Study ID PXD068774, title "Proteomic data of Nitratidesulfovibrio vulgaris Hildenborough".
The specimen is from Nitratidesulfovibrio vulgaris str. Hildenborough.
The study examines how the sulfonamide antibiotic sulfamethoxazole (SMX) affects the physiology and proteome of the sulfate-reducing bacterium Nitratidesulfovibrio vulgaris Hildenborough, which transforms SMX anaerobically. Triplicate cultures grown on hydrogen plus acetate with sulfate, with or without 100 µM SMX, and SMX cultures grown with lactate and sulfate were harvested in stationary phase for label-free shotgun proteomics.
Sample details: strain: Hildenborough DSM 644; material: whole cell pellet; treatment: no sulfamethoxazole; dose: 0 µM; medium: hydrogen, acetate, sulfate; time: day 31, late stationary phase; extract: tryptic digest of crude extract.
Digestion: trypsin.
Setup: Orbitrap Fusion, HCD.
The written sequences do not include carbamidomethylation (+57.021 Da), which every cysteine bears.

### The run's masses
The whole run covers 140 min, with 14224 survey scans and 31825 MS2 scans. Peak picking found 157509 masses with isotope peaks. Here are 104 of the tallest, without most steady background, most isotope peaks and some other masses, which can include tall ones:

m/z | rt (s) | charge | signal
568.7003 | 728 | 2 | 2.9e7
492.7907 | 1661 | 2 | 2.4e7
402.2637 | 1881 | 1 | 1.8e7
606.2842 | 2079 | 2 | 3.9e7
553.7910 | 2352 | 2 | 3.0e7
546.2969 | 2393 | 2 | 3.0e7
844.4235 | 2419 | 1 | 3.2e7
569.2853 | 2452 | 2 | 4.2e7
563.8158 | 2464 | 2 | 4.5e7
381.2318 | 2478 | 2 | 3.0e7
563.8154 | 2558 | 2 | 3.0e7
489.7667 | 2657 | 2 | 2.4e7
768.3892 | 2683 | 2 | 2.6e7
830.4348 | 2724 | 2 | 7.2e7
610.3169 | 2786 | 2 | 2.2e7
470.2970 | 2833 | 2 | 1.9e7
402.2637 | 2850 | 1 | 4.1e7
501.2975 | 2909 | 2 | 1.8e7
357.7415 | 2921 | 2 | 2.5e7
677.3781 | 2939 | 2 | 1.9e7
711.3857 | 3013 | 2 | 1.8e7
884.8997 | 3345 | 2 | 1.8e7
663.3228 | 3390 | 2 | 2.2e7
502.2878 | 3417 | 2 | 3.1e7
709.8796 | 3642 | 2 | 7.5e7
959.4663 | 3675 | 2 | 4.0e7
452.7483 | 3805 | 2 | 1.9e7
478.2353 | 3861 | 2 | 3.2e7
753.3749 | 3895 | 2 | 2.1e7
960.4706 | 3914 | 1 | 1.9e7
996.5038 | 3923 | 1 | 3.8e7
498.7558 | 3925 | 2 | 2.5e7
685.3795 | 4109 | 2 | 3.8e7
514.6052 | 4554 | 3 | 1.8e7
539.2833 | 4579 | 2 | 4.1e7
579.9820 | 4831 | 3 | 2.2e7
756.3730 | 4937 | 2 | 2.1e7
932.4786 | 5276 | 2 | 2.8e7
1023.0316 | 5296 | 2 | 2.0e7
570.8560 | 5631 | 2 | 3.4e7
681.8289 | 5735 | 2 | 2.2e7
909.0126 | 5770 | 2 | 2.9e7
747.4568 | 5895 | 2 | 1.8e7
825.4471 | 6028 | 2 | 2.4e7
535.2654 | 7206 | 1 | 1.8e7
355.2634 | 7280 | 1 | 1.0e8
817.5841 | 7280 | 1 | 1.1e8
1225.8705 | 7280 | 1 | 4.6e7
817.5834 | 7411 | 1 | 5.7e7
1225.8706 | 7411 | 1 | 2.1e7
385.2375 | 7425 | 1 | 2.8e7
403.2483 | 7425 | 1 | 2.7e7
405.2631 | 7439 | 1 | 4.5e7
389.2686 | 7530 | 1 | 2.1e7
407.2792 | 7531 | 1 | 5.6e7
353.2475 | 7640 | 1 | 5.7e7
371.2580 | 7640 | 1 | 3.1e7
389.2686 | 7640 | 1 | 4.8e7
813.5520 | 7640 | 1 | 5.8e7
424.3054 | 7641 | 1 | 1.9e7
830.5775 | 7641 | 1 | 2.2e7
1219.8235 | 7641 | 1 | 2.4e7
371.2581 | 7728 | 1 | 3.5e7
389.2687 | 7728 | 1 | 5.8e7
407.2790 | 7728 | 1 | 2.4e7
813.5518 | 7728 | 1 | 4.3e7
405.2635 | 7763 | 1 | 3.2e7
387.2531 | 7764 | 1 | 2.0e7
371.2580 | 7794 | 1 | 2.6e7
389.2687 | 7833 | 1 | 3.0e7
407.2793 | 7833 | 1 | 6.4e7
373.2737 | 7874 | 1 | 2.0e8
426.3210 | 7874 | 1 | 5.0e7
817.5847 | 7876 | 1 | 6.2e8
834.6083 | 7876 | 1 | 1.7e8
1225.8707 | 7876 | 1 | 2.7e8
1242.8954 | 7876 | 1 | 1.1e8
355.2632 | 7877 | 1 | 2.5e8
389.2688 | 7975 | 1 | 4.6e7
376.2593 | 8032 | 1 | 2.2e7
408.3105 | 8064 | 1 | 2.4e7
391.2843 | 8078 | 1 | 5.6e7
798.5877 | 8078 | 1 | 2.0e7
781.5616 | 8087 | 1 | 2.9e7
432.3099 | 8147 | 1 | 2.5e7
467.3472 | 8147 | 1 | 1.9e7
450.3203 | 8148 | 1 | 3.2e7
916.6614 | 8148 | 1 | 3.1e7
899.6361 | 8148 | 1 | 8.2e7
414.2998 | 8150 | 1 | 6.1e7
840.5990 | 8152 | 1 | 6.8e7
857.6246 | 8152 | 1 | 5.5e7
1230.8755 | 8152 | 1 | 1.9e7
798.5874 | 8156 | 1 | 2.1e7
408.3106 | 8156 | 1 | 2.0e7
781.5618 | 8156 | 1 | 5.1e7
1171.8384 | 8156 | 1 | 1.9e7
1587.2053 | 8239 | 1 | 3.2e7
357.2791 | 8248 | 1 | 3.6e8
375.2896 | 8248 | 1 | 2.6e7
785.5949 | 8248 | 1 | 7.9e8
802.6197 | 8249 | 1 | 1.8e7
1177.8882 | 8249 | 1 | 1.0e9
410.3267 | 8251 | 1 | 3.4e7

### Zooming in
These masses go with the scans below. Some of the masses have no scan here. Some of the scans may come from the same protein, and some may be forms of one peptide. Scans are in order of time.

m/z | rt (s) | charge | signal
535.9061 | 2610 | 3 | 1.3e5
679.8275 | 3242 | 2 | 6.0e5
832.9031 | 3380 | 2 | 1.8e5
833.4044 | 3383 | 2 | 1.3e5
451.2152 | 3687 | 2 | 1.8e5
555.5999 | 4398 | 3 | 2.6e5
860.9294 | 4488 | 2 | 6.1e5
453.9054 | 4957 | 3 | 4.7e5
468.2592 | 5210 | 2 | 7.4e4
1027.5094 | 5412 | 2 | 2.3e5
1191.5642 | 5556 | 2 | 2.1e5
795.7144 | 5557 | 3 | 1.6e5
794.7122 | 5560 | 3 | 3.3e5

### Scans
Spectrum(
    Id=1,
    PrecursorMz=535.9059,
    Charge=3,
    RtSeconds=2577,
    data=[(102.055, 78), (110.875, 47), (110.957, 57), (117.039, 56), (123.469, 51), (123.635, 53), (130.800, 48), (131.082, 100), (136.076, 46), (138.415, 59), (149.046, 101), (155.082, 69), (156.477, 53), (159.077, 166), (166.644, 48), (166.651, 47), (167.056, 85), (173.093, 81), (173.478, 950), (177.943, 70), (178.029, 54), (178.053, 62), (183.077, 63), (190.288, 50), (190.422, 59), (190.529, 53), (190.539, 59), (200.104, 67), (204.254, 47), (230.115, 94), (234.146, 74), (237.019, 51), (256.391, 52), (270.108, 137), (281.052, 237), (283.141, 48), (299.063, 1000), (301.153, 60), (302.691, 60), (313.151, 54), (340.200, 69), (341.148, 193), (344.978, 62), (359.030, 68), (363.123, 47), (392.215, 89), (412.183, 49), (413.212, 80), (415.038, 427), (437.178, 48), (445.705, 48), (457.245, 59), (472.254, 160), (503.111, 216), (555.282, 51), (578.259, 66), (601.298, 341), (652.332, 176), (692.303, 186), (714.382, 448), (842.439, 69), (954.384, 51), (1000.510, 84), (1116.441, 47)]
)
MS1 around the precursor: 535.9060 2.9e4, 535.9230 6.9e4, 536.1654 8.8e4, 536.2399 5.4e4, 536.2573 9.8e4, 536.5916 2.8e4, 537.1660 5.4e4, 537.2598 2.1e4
Possible sequences:
- ETDHLGGEDPYSASK | fairly high
Protein: CDP-glucose-4,6-dehydratase, putative (DVU_0073, Q72FZ0)
What each peak is: b7-H2O (692.303) | y6 (652.332) | y4 (392.215) | a1 (102.055) | y2 (234.146) | b5-H2O (578.259) | y5 (555.282) | b9 (954.384) | imm. Y (136.076)

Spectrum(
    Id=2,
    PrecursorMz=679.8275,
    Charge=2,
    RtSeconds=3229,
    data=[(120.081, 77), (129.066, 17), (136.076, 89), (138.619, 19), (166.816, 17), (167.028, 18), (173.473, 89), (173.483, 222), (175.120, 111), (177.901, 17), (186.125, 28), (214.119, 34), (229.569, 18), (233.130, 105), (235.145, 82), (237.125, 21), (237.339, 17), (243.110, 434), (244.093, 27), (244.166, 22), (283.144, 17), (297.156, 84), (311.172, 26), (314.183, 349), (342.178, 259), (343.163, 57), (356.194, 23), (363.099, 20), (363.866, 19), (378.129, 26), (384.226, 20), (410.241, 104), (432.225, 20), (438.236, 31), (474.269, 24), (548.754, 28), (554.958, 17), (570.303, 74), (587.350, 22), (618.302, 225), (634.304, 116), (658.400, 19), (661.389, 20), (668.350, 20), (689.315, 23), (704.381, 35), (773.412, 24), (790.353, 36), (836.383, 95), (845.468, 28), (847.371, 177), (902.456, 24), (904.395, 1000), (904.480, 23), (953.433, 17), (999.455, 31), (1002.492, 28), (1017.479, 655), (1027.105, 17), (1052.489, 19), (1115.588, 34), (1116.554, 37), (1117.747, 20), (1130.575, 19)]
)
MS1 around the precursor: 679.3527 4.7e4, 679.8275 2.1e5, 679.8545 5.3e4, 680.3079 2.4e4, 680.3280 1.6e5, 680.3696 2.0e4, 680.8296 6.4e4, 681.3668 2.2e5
Possible sequences:
- AGNVIGGGDWAADR | high
Protein: CDP-glucose-4,6-dehydratase, putative (DVU_0073, Q72FZ0)
What each peak is: y9 (904.395) | y10 (1017.479) | b3 (243.110) | a4 (314.183) | b4 (342.178) | y5 (618.302) | y8 (847.371) | y1 (175.120) | y11 (1116.554) | y7 (790.353) | int NV (214.119) | b5-NH3 (438.236) | int NV-CO (186.125) | y4 (432.225) | int GNVI (384.226) | b12-NH3 (1052.489) | b2 (129.066)
Apparently also in the isolation window: LNDLEDALQQAK/2 at m/z 679.35, with b3 (343.163) | y4 (474.269) | y5 (587.350) | y8 (902.456) | y10 (1130.575)

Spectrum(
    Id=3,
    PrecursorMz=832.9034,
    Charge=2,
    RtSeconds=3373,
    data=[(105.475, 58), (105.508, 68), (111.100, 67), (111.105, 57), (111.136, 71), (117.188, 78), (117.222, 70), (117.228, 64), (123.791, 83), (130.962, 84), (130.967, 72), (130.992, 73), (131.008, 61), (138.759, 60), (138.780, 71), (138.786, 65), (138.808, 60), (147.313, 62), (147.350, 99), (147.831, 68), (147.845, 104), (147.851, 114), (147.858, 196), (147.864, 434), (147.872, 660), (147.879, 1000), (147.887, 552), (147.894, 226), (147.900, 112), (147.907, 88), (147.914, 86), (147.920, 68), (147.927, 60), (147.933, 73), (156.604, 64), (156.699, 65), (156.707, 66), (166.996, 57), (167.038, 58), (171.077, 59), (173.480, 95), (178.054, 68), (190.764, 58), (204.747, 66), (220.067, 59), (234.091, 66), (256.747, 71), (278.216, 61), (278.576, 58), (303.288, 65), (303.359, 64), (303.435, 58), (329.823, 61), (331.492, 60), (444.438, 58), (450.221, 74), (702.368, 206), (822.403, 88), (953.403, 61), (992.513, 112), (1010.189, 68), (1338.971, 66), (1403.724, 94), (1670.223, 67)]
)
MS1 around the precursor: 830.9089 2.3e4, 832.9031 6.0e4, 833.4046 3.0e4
Possible sequences:
- CTPSVQAVVCITSDK | fairly high
Protein: CDP-glucose-4,6-dehydratase, putative (DVU_0073, Q72FZ0)
What each peak is: y13++ (702.368) | y9 (992.513) | y13 (1403.724) | y7 (822.403) | y4 (450.221) | a2 (234.091)

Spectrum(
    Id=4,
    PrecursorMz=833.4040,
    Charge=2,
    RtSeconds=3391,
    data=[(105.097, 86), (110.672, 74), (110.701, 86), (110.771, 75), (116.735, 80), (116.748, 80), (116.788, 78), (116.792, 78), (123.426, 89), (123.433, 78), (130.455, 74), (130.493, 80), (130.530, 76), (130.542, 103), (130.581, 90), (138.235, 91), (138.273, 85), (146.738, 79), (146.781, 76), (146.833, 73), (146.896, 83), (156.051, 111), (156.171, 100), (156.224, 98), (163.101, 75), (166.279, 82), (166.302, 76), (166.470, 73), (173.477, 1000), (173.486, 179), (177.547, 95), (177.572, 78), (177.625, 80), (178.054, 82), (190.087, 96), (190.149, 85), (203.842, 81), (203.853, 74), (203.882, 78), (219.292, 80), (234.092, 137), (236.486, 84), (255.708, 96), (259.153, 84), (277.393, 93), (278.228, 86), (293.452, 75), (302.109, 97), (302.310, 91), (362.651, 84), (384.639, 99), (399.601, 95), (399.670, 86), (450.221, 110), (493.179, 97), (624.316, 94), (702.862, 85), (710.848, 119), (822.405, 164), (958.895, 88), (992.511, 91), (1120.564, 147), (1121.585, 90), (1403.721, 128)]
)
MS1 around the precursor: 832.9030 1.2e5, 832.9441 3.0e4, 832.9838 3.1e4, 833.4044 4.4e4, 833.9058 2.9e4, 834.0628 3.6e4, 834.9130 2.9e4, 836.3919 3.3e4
Possible sequences:
- CTPSVQAVVCITSDK at M+1 | medium
Protein: CDP-glucose-4,6-dehydratase, putative (DVU_0073, Q72FZ0), if the peptide is right
What each peak is: y7 (822.405) | y10 (1120.564) | a2 (234.092) | y13 (1403.721) | y4 (450.221) | y9 (992.511)

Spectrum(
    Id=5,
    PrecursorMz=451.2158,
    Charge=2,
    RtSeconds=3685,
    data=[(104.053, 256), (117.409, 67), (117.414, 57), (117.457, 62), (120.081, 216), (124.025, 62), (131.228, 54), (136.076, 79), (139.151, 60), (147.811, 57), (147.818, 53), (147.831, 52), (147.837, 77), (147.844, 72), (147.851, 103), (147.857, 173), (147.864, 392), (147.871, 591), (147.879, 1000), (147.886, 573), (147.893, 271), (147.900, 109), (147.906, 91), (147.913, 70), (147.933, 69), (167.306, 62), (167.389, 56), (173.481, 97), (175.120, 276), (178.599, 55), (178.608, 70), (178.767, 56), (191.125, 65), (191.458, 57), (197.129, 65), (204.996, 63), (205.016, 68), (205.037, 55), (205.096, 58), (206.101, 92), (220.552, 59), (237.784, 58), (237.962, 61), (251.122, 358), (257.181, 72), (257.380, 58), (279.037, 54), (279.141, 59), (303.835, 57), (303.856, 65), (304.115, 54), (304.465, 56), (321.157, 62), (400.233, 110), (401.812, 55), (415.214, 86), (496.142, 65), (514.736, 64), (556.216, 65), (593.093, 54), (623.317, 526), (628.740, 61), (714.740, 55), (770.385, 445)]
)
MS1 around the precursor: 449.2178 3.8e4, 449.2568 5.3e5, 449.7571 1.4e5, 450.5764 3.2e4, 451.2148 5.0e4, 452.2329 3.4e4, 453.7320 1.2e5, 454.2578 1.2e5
Possible sequences:
- MFGDIYR | fairly high
Protein: CDP-glucose-4,6-dehydratase, putative (DVU_0073, Q72FZ0)
What each peak is: y5 (623.317) | y6 (770.385) | a2 (251.122) | y1 (175.120) | imm. M (104.053) | imm. F (120.081) | imm. Y (136.076) | y2-NH3 (321.157)

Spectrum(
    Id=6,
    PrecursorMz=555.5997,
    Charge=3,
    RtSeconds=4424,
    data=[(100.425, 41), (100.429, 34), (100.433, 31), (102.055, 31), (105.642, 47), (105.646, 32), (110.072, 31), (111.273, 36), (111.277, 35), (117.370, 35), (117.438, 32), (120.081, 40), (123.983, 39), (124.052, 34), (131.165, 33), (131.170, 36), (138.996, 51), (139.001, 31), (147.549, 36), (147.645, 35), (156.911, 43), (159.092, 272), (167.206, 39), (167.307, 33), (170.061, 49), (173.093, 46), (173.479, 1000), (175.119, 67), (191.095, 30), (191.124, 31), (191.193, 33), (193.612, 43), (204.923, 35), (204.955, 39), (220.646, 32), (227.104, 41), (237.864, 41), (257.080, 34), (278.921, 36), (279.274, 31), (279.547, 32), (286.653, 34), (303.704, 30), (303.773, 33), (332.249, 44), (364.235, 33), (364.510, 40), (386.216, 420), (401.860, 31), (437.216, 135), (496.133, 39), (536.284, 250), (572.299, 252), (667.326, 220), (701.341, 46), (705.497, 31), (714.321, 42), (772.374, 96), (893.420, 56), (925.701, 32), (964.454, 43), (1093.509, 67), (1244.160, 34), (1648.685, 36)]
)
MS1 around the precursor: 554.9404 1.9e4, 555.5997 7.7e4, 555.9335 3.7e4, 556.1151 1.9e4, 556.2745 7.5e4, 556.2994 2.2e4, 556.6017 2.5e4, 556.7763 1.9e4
Possible sequences:
- AEVHVMPEAEWPNR | high
Protein: LUD domain-containing protein (DVU_1781, Q72B57)
What each peak is: y3 (386.216) | imm. W (159.092) | y4 (572.299) | b5 (536.284) | b6 (667.326) | b4 (437.216) | y6 (772.374) | y1 (175.119) | b10 (1093.509) | b8 (893.420) | y5 (701.341) | a2 (173.093) | b9 (964.454) | y3++ (193.612) | int PE (227.104) | y4++ (286.653) | imm. E (102.055) | imm. H (110.072)

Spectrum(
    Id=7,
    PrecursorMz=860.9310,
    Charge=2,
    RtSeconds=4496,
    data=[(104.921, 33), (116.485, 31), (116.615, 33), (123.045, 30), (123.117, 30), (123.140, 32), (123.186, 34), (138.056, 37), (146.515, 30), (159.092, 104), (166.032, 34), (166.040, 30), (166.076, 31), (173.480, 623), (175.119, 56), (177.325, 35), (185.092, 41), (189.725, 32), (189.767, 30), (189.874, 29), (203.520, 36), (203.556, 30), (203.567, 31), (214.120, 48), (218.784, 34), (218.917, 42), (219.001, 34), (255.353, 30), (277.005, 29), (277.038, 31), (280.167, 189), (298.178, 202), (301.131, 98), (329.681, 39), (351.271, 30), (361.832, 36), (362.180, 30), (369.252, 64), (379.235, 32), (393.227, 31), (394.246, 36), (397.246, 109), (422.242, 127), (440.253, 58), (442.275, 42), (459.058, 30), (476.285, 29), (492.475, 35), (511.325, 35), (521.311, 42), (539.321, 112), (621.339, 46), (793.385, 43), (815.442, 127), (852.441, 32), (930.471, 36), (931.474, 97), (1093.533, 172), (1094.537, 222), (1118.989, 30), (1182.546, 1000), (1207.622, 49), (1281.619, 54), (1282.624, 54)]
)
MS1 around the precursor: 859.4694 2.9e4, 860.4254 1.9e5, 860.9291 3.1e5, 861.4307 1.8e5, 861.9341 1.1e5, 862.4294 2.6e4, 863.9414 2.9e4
Possible sequences:
- AAPSLVPYEGDVEAFR | fairly high
Protein: LUD domain-containing protein (DVU_1781, Q72B57)
What each peak is: y10 (1182.546) | int PSL (298.178) | int PSL-H2O (280.167) | b5-H2O (422.242) | b6 (539.321) | int PSLV (397.246) | b5 (440.253) | y1 (175.119) | y11 M+1 (1282.624) | y11 (1281.619) | y5 (621.339) | y7 (793.385) | b6-H2O (521.311) | a6 (511.325) | y3 (393.227)

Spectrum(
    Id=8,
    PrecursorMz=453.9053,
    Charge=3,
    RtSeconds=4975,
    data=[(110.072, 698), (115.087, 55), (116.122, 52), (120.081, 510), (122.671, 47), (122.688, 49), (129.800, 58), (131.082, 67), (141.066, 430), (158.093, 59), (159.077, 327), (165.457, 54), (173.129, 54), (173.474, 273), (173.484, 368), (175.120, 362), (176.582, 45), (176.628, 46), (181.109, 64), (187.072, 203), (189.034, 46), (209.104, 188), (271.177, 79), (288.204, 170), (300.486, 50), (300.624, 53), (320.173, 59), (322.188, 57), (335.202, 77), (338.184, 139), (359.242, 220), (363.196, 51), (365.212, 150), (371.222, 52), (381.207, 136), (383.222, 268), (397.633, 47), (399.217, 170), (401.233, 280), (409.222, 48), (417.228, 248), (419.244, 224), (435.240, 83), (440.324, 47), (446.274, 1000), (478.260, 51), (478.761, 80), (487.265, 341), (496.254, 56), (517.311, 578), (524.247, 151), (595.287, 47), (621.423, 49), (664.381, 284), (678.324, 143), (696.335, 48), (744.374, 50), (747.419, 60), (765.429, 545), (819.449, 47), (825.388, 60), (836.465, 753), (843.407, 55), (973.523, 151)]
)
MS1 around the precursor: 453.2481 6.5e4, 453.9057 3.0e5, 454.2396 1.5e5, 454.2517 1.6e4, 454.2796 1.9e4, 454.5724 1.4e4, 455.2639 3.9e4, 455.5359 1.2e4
Possible sequences:
- ADSIHATFASALR | high
Protein: LUD domain-containing protein (DVU_1781, Q72B57)
What each peak is: y4 (446.274) | y8 (836.465) | imm. H (110.072) | y5 (517.311) | y7 (765.429) | imm. F (120.081) | y1 (175.120) | y9++ (487.265) | a2 (159.077) | y6 (664.381) | y7++ (383.222) | y3 (359.242) | b2 (187.072) | int HA (209.104) | y2 (288.204) | b5 (524.247) | y9 (973.523) | b7-H2O (678.324) | int SIH (338.184) | y2-NH3 (271.177) | int HA-CO (181.109) | b8-H2O (825.388) | y7-H2O (747.419) | y1-NH3 (158.093) | int SIH-H2O (320.173) | int IHA (322.188) | a5 (496.254) | b8 (843.407) | y9-H2O++ (478.260) | b7 (696.335) | int SIHA (409.222) | b6 (595.287)

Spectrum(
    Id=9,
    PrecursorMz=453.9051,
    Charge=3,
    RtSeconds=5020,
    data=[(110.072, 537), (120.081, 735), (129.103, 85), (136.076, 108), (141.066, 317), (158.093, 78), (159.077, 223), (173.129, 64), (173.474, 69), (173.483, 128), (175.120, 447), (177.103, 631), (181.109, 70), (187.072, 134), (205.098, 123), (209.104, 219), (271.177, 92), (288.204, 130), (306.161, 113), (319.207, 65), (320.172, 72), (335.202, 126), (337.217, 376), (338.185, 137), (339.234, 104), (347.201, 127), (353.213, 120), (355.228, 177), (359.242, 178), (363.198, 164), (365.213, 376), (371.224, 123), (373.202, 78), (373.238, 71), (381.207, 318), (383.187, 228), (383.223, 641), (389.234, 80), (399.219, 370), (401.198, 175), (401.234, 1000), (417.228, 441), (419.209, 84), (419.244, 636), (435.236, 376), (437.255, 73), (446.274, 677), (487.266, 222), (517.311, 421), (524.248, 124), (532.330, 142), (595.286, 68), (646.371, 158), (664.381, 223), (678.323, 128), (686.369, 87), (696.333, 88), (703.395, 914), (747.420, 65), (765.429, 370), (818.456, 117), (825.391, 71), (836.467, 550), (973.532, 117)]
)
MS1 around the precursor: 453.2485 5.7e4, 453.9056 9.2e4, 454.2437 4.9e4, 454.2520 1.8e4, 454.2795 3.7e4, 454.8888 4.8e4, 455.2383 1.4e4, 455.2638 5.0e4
Same precursor as scan 8. The peaks in common include that scan's y3, y4, y5, y6, y7, y8, y9 and y9++.
Possible sequences:
- ADSIHATFASALR | high
Protein: LUD domain-containing protein (DVU_1781, Q72B57)
What each peak is: imm. F (120.081) | y4 (446.274) | y8 (836.467) | imm. H (110.072) | y1 (175.120) | y5 (517.311) | y7 (765.429) | y6 (664.381) | a2 (159.077) | y9++ (487.266) | int HA (209.104) | y3 (359.242) | y6-H2O (646.371) | int SIH (338.185) | b2 (187.072) | y2 (288.204) | b7-H2O (678.323) | b5 (524.248) | y9 (973.532) | y8-H2O (818.456) | y2-NH3 (271.177) | b7 (696.333) | y1-NH3 (158.093) | int SIH-H2O (320.172) | b8-H2O (825.391) | int HA-CO (181.109) | b6 (595.286) | y7-H2O (747.420)

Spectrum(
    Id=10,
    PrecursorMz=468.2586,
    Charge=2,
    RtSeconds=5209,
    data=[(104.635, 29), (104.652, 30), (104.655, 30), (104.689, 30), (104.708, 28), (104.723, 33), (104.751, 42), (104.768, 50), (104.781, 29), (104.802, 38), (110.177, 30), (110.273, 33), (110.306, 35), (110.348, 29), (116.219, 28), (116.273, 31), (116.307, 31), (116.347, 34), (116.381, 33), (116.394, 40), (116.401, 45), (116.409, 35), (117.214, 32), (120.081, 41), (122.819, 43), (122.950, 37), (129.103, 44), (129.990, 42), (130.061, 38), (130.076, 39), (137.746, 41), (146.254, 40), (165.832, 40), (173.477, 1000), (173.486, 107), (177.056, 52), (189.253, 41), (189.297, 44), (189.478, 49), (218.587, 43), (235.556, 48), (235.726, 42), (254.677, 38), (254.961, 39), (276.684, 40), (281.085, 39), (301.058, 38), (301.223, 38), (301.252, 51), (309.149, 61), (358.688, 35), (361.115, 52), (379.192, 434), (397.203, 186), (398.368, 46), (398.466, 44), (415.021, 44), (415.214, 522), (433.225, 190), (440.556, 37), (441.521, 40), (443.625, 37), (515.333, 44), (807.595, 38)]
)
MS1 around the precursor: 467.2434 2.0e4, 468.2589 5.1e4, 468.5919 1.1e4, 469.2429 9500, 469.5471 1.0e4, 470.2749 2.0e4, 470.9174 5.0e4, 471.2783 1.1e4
Possible sequences: unassigned

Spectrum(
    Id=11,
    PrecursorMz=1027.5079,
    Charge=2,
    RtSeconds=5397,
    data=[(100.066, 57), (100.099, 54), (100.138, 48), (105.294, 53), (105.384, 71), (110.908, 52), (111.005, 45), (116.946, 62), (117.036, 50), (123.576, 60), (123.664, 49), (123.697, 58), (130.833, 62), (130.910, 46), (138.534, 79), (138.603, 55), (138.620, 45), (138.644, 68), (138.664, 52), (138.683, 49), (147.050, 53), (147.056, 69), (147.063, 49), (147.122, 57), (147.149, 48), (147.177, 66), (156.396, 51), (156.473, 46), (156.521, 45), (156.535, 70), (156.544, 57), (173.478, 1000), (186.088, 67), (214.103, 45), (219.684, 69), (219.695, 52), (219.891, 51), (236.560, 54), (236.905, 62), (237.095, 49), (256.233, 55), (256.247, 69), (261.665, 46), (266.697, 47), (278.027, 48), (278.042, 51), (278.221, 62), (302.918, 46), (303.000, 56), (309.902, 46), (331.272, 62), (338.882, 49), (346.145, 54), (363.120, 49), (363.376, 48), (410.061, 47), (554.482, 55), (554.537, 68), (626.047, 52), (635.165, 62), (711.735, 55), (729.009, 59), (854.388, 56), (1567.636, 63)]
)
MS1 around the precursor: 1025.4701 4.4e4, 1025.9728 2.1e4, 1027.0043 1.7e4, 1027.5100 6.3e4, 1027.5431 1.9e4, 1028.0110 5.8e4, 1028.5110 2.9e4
Possible sequences: no confident match

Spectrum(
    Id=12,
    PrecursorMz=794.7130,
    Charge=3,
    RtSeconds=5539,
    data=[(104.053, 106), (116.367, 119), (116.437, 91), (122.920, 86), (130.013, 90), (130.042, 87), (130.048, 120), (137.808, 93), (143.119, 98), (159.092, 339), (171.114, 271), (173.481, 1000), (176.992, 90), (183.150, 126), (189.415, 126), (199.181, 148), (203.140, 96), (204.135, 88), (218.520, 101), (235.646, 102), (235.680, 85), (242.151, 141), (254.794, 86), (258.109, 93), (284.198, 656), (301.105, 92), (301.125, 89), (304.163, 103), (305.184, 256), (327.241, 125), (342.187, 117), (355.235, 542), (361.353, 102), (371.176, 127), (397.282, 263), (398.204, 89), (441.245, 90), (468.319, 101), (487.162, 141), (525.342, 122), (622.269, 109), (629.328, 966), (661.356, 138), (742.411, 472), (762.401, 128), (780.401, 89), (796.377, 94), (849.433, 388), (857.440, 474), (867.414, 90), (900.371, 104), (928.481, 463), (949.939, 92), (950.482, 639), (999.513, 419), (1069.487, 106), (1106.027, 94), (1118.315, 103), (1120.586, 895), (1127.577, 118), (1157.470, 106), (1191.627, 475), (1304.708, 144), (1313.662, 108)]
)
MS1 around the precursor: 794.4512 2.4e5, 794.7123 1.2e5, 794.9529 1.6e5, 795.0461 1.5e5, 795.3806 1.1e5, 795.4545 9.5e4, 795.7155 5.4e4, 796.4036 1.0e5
Possible sequences:
- AAMPLPGCGDVWQAADIPVEER | fairly high
Protein: LUD domain-containing protein (DVU_1781, Q72B57)
What each peak is: y5 (629.328) | y7 (857.440) | y6 (742.411) | y8 (928.481) | y9 (999.513) | imm. W (159.092) | int PGCGD (487.162) | b4 (371.176) | y10 (1127.577) | int MPL (342.187) | y11 (1313.662) | imm. M (104.053) | b11 (1069.487) | y2 (304.163) | int AAD (258.109) | y17++ (949.939)
Apparently also in the isolation window: GIILAGLTSTGADLTGK/2 at m/z 794.45, with b2 (171.114) | y2 (204.135) | b3 (284.198) | y3 (305.184) | b4 (397.282) | b5 (468.319) | b6 (525.342) | y7 (661.356) | y8 (762.401) | y9 (849.433) | y10 (950.482) | y12 (1120.586) | y13 (1191.627) | y14 (1304.708)

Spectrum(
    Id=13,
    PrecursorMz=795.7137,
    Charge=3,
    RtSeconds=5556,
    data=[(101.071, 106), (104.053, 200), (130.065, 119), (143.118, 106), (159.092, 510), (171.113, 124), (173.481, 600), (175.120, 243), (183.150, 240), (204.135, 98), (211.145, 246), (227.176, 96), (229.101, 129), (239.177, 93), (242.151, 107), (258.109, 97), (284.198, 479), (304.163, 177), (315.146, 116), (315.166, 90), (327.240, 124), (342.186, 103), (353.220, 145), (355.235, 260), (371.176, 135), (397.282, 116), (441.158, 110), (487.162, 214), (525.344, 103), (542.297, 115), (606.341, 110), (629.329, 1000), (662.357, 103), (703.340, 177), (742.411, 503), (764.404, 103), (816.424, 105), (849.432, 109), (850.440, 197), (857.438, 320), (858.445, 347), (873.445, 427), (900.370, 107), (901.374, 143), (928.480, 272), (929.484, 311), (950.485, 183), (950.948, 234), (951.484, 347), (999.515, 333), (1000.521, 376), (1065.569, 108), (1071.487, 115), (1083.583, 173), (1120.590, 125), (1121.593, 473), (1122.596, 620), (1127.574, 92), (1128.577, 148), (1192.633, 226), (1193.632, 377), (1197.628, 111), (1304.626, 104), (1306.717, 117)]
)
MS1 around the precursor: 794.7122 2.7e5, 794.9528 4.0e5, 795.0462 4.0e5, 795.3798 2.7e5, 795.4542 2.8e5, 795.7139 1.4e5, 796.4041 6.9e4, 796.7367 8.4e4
Possible sequences:
- AAMPLPGCGDVWQAADIPVEER at M+3 | fairly high
Protein: LUD domain-containing protein (DVU_1781, Q72B57)
What each peak is: y5 (629.329) | imm. W (159.092) | y6 (742.411) | y9 M+1 (1000.521) | y7 M+1 (858.445) | y9 (999.515) | y7 (857.438) | y8 M+1 (929.484) | y8 (928.480) | y1 (175.120) | int PGCGD (487.162) | imm. M (104.053) | y2 (304.163) | y10 M+1 (1128.577) | b4 (371.176) | imm. Q (101.071) | int MPL (342.186) | int AAD (258.109) | y10 (1127.574) | y5++ (315.166)

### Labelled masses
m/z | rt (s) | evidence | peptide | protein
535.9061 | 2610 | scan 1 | ETDHLGGEDPYSASK | CDP-glucose-4,6-dehydratase, putative (Q72FZ0)
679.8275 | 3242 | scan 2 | AGNVIGGGDWAADR | CDP-glucose-4,6-dehydratase, putative (Q72FZ0)
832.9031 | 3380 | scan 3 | CTPSVQAVVCITSDK | CDP-glucose-4,6-dehydratase, putative (Q72FZ0)
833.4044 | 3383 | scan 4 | CTPSVQAVVCITSDK at M+1 (uncertain) | CDP-glucose-4,6-dehydratase, putative (Q72FZ0), if the peptide is right
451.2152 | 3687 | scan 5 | MFGDIYR | CDP-glucose-4,6-dehydratase, putative (Q72FZ0)
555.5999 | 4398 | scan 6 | AEVHVMPEAEWPNR | LUD domain-containing protein (Q72B57)
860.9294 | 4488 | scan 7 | AAPSLVPYEGDVEAFR | LUD domain-containing protein (Q72B57)
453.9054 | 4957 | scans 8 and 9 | ADSIHATFASALR | LUD domain-containing protein (Q72B57)
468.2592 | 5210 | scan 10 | unknown | -
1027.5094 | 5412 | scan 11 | unknown | -
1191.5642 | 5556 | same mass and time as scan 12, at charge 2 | AAMPLPGCGDVWQAADIPVEER | LUD domain-containing protein (Q72B57)
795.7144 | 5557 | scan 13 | AAMPLPGCGDVWQAADIPVEER at M+3 | LUD domain-containing protein (Q72B57)
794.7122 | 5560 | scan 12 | AAMPLPGCGDVWQAADIPVEER | LUD domain-containing protein (Q72B57)

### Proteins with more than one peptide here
- Scans 1, 2, 3 and 5: 4 peptides of CDP-glucose-4,6-dehydratase, putative (DVU_0073, Q72FZ0). These scans cover residues 1-7, 119-133, 146-160 and 186-199 of its 368 residues. Scan 4 may belong here too.
- Scans 6, 7, 8, 9, 12 and 13: 4 peptides of LUD domain-containing protein (DVU_1781, Q72B57). These scans cover residues 22-43, 56-69, 102-117 and 165-177 of its 221 residues.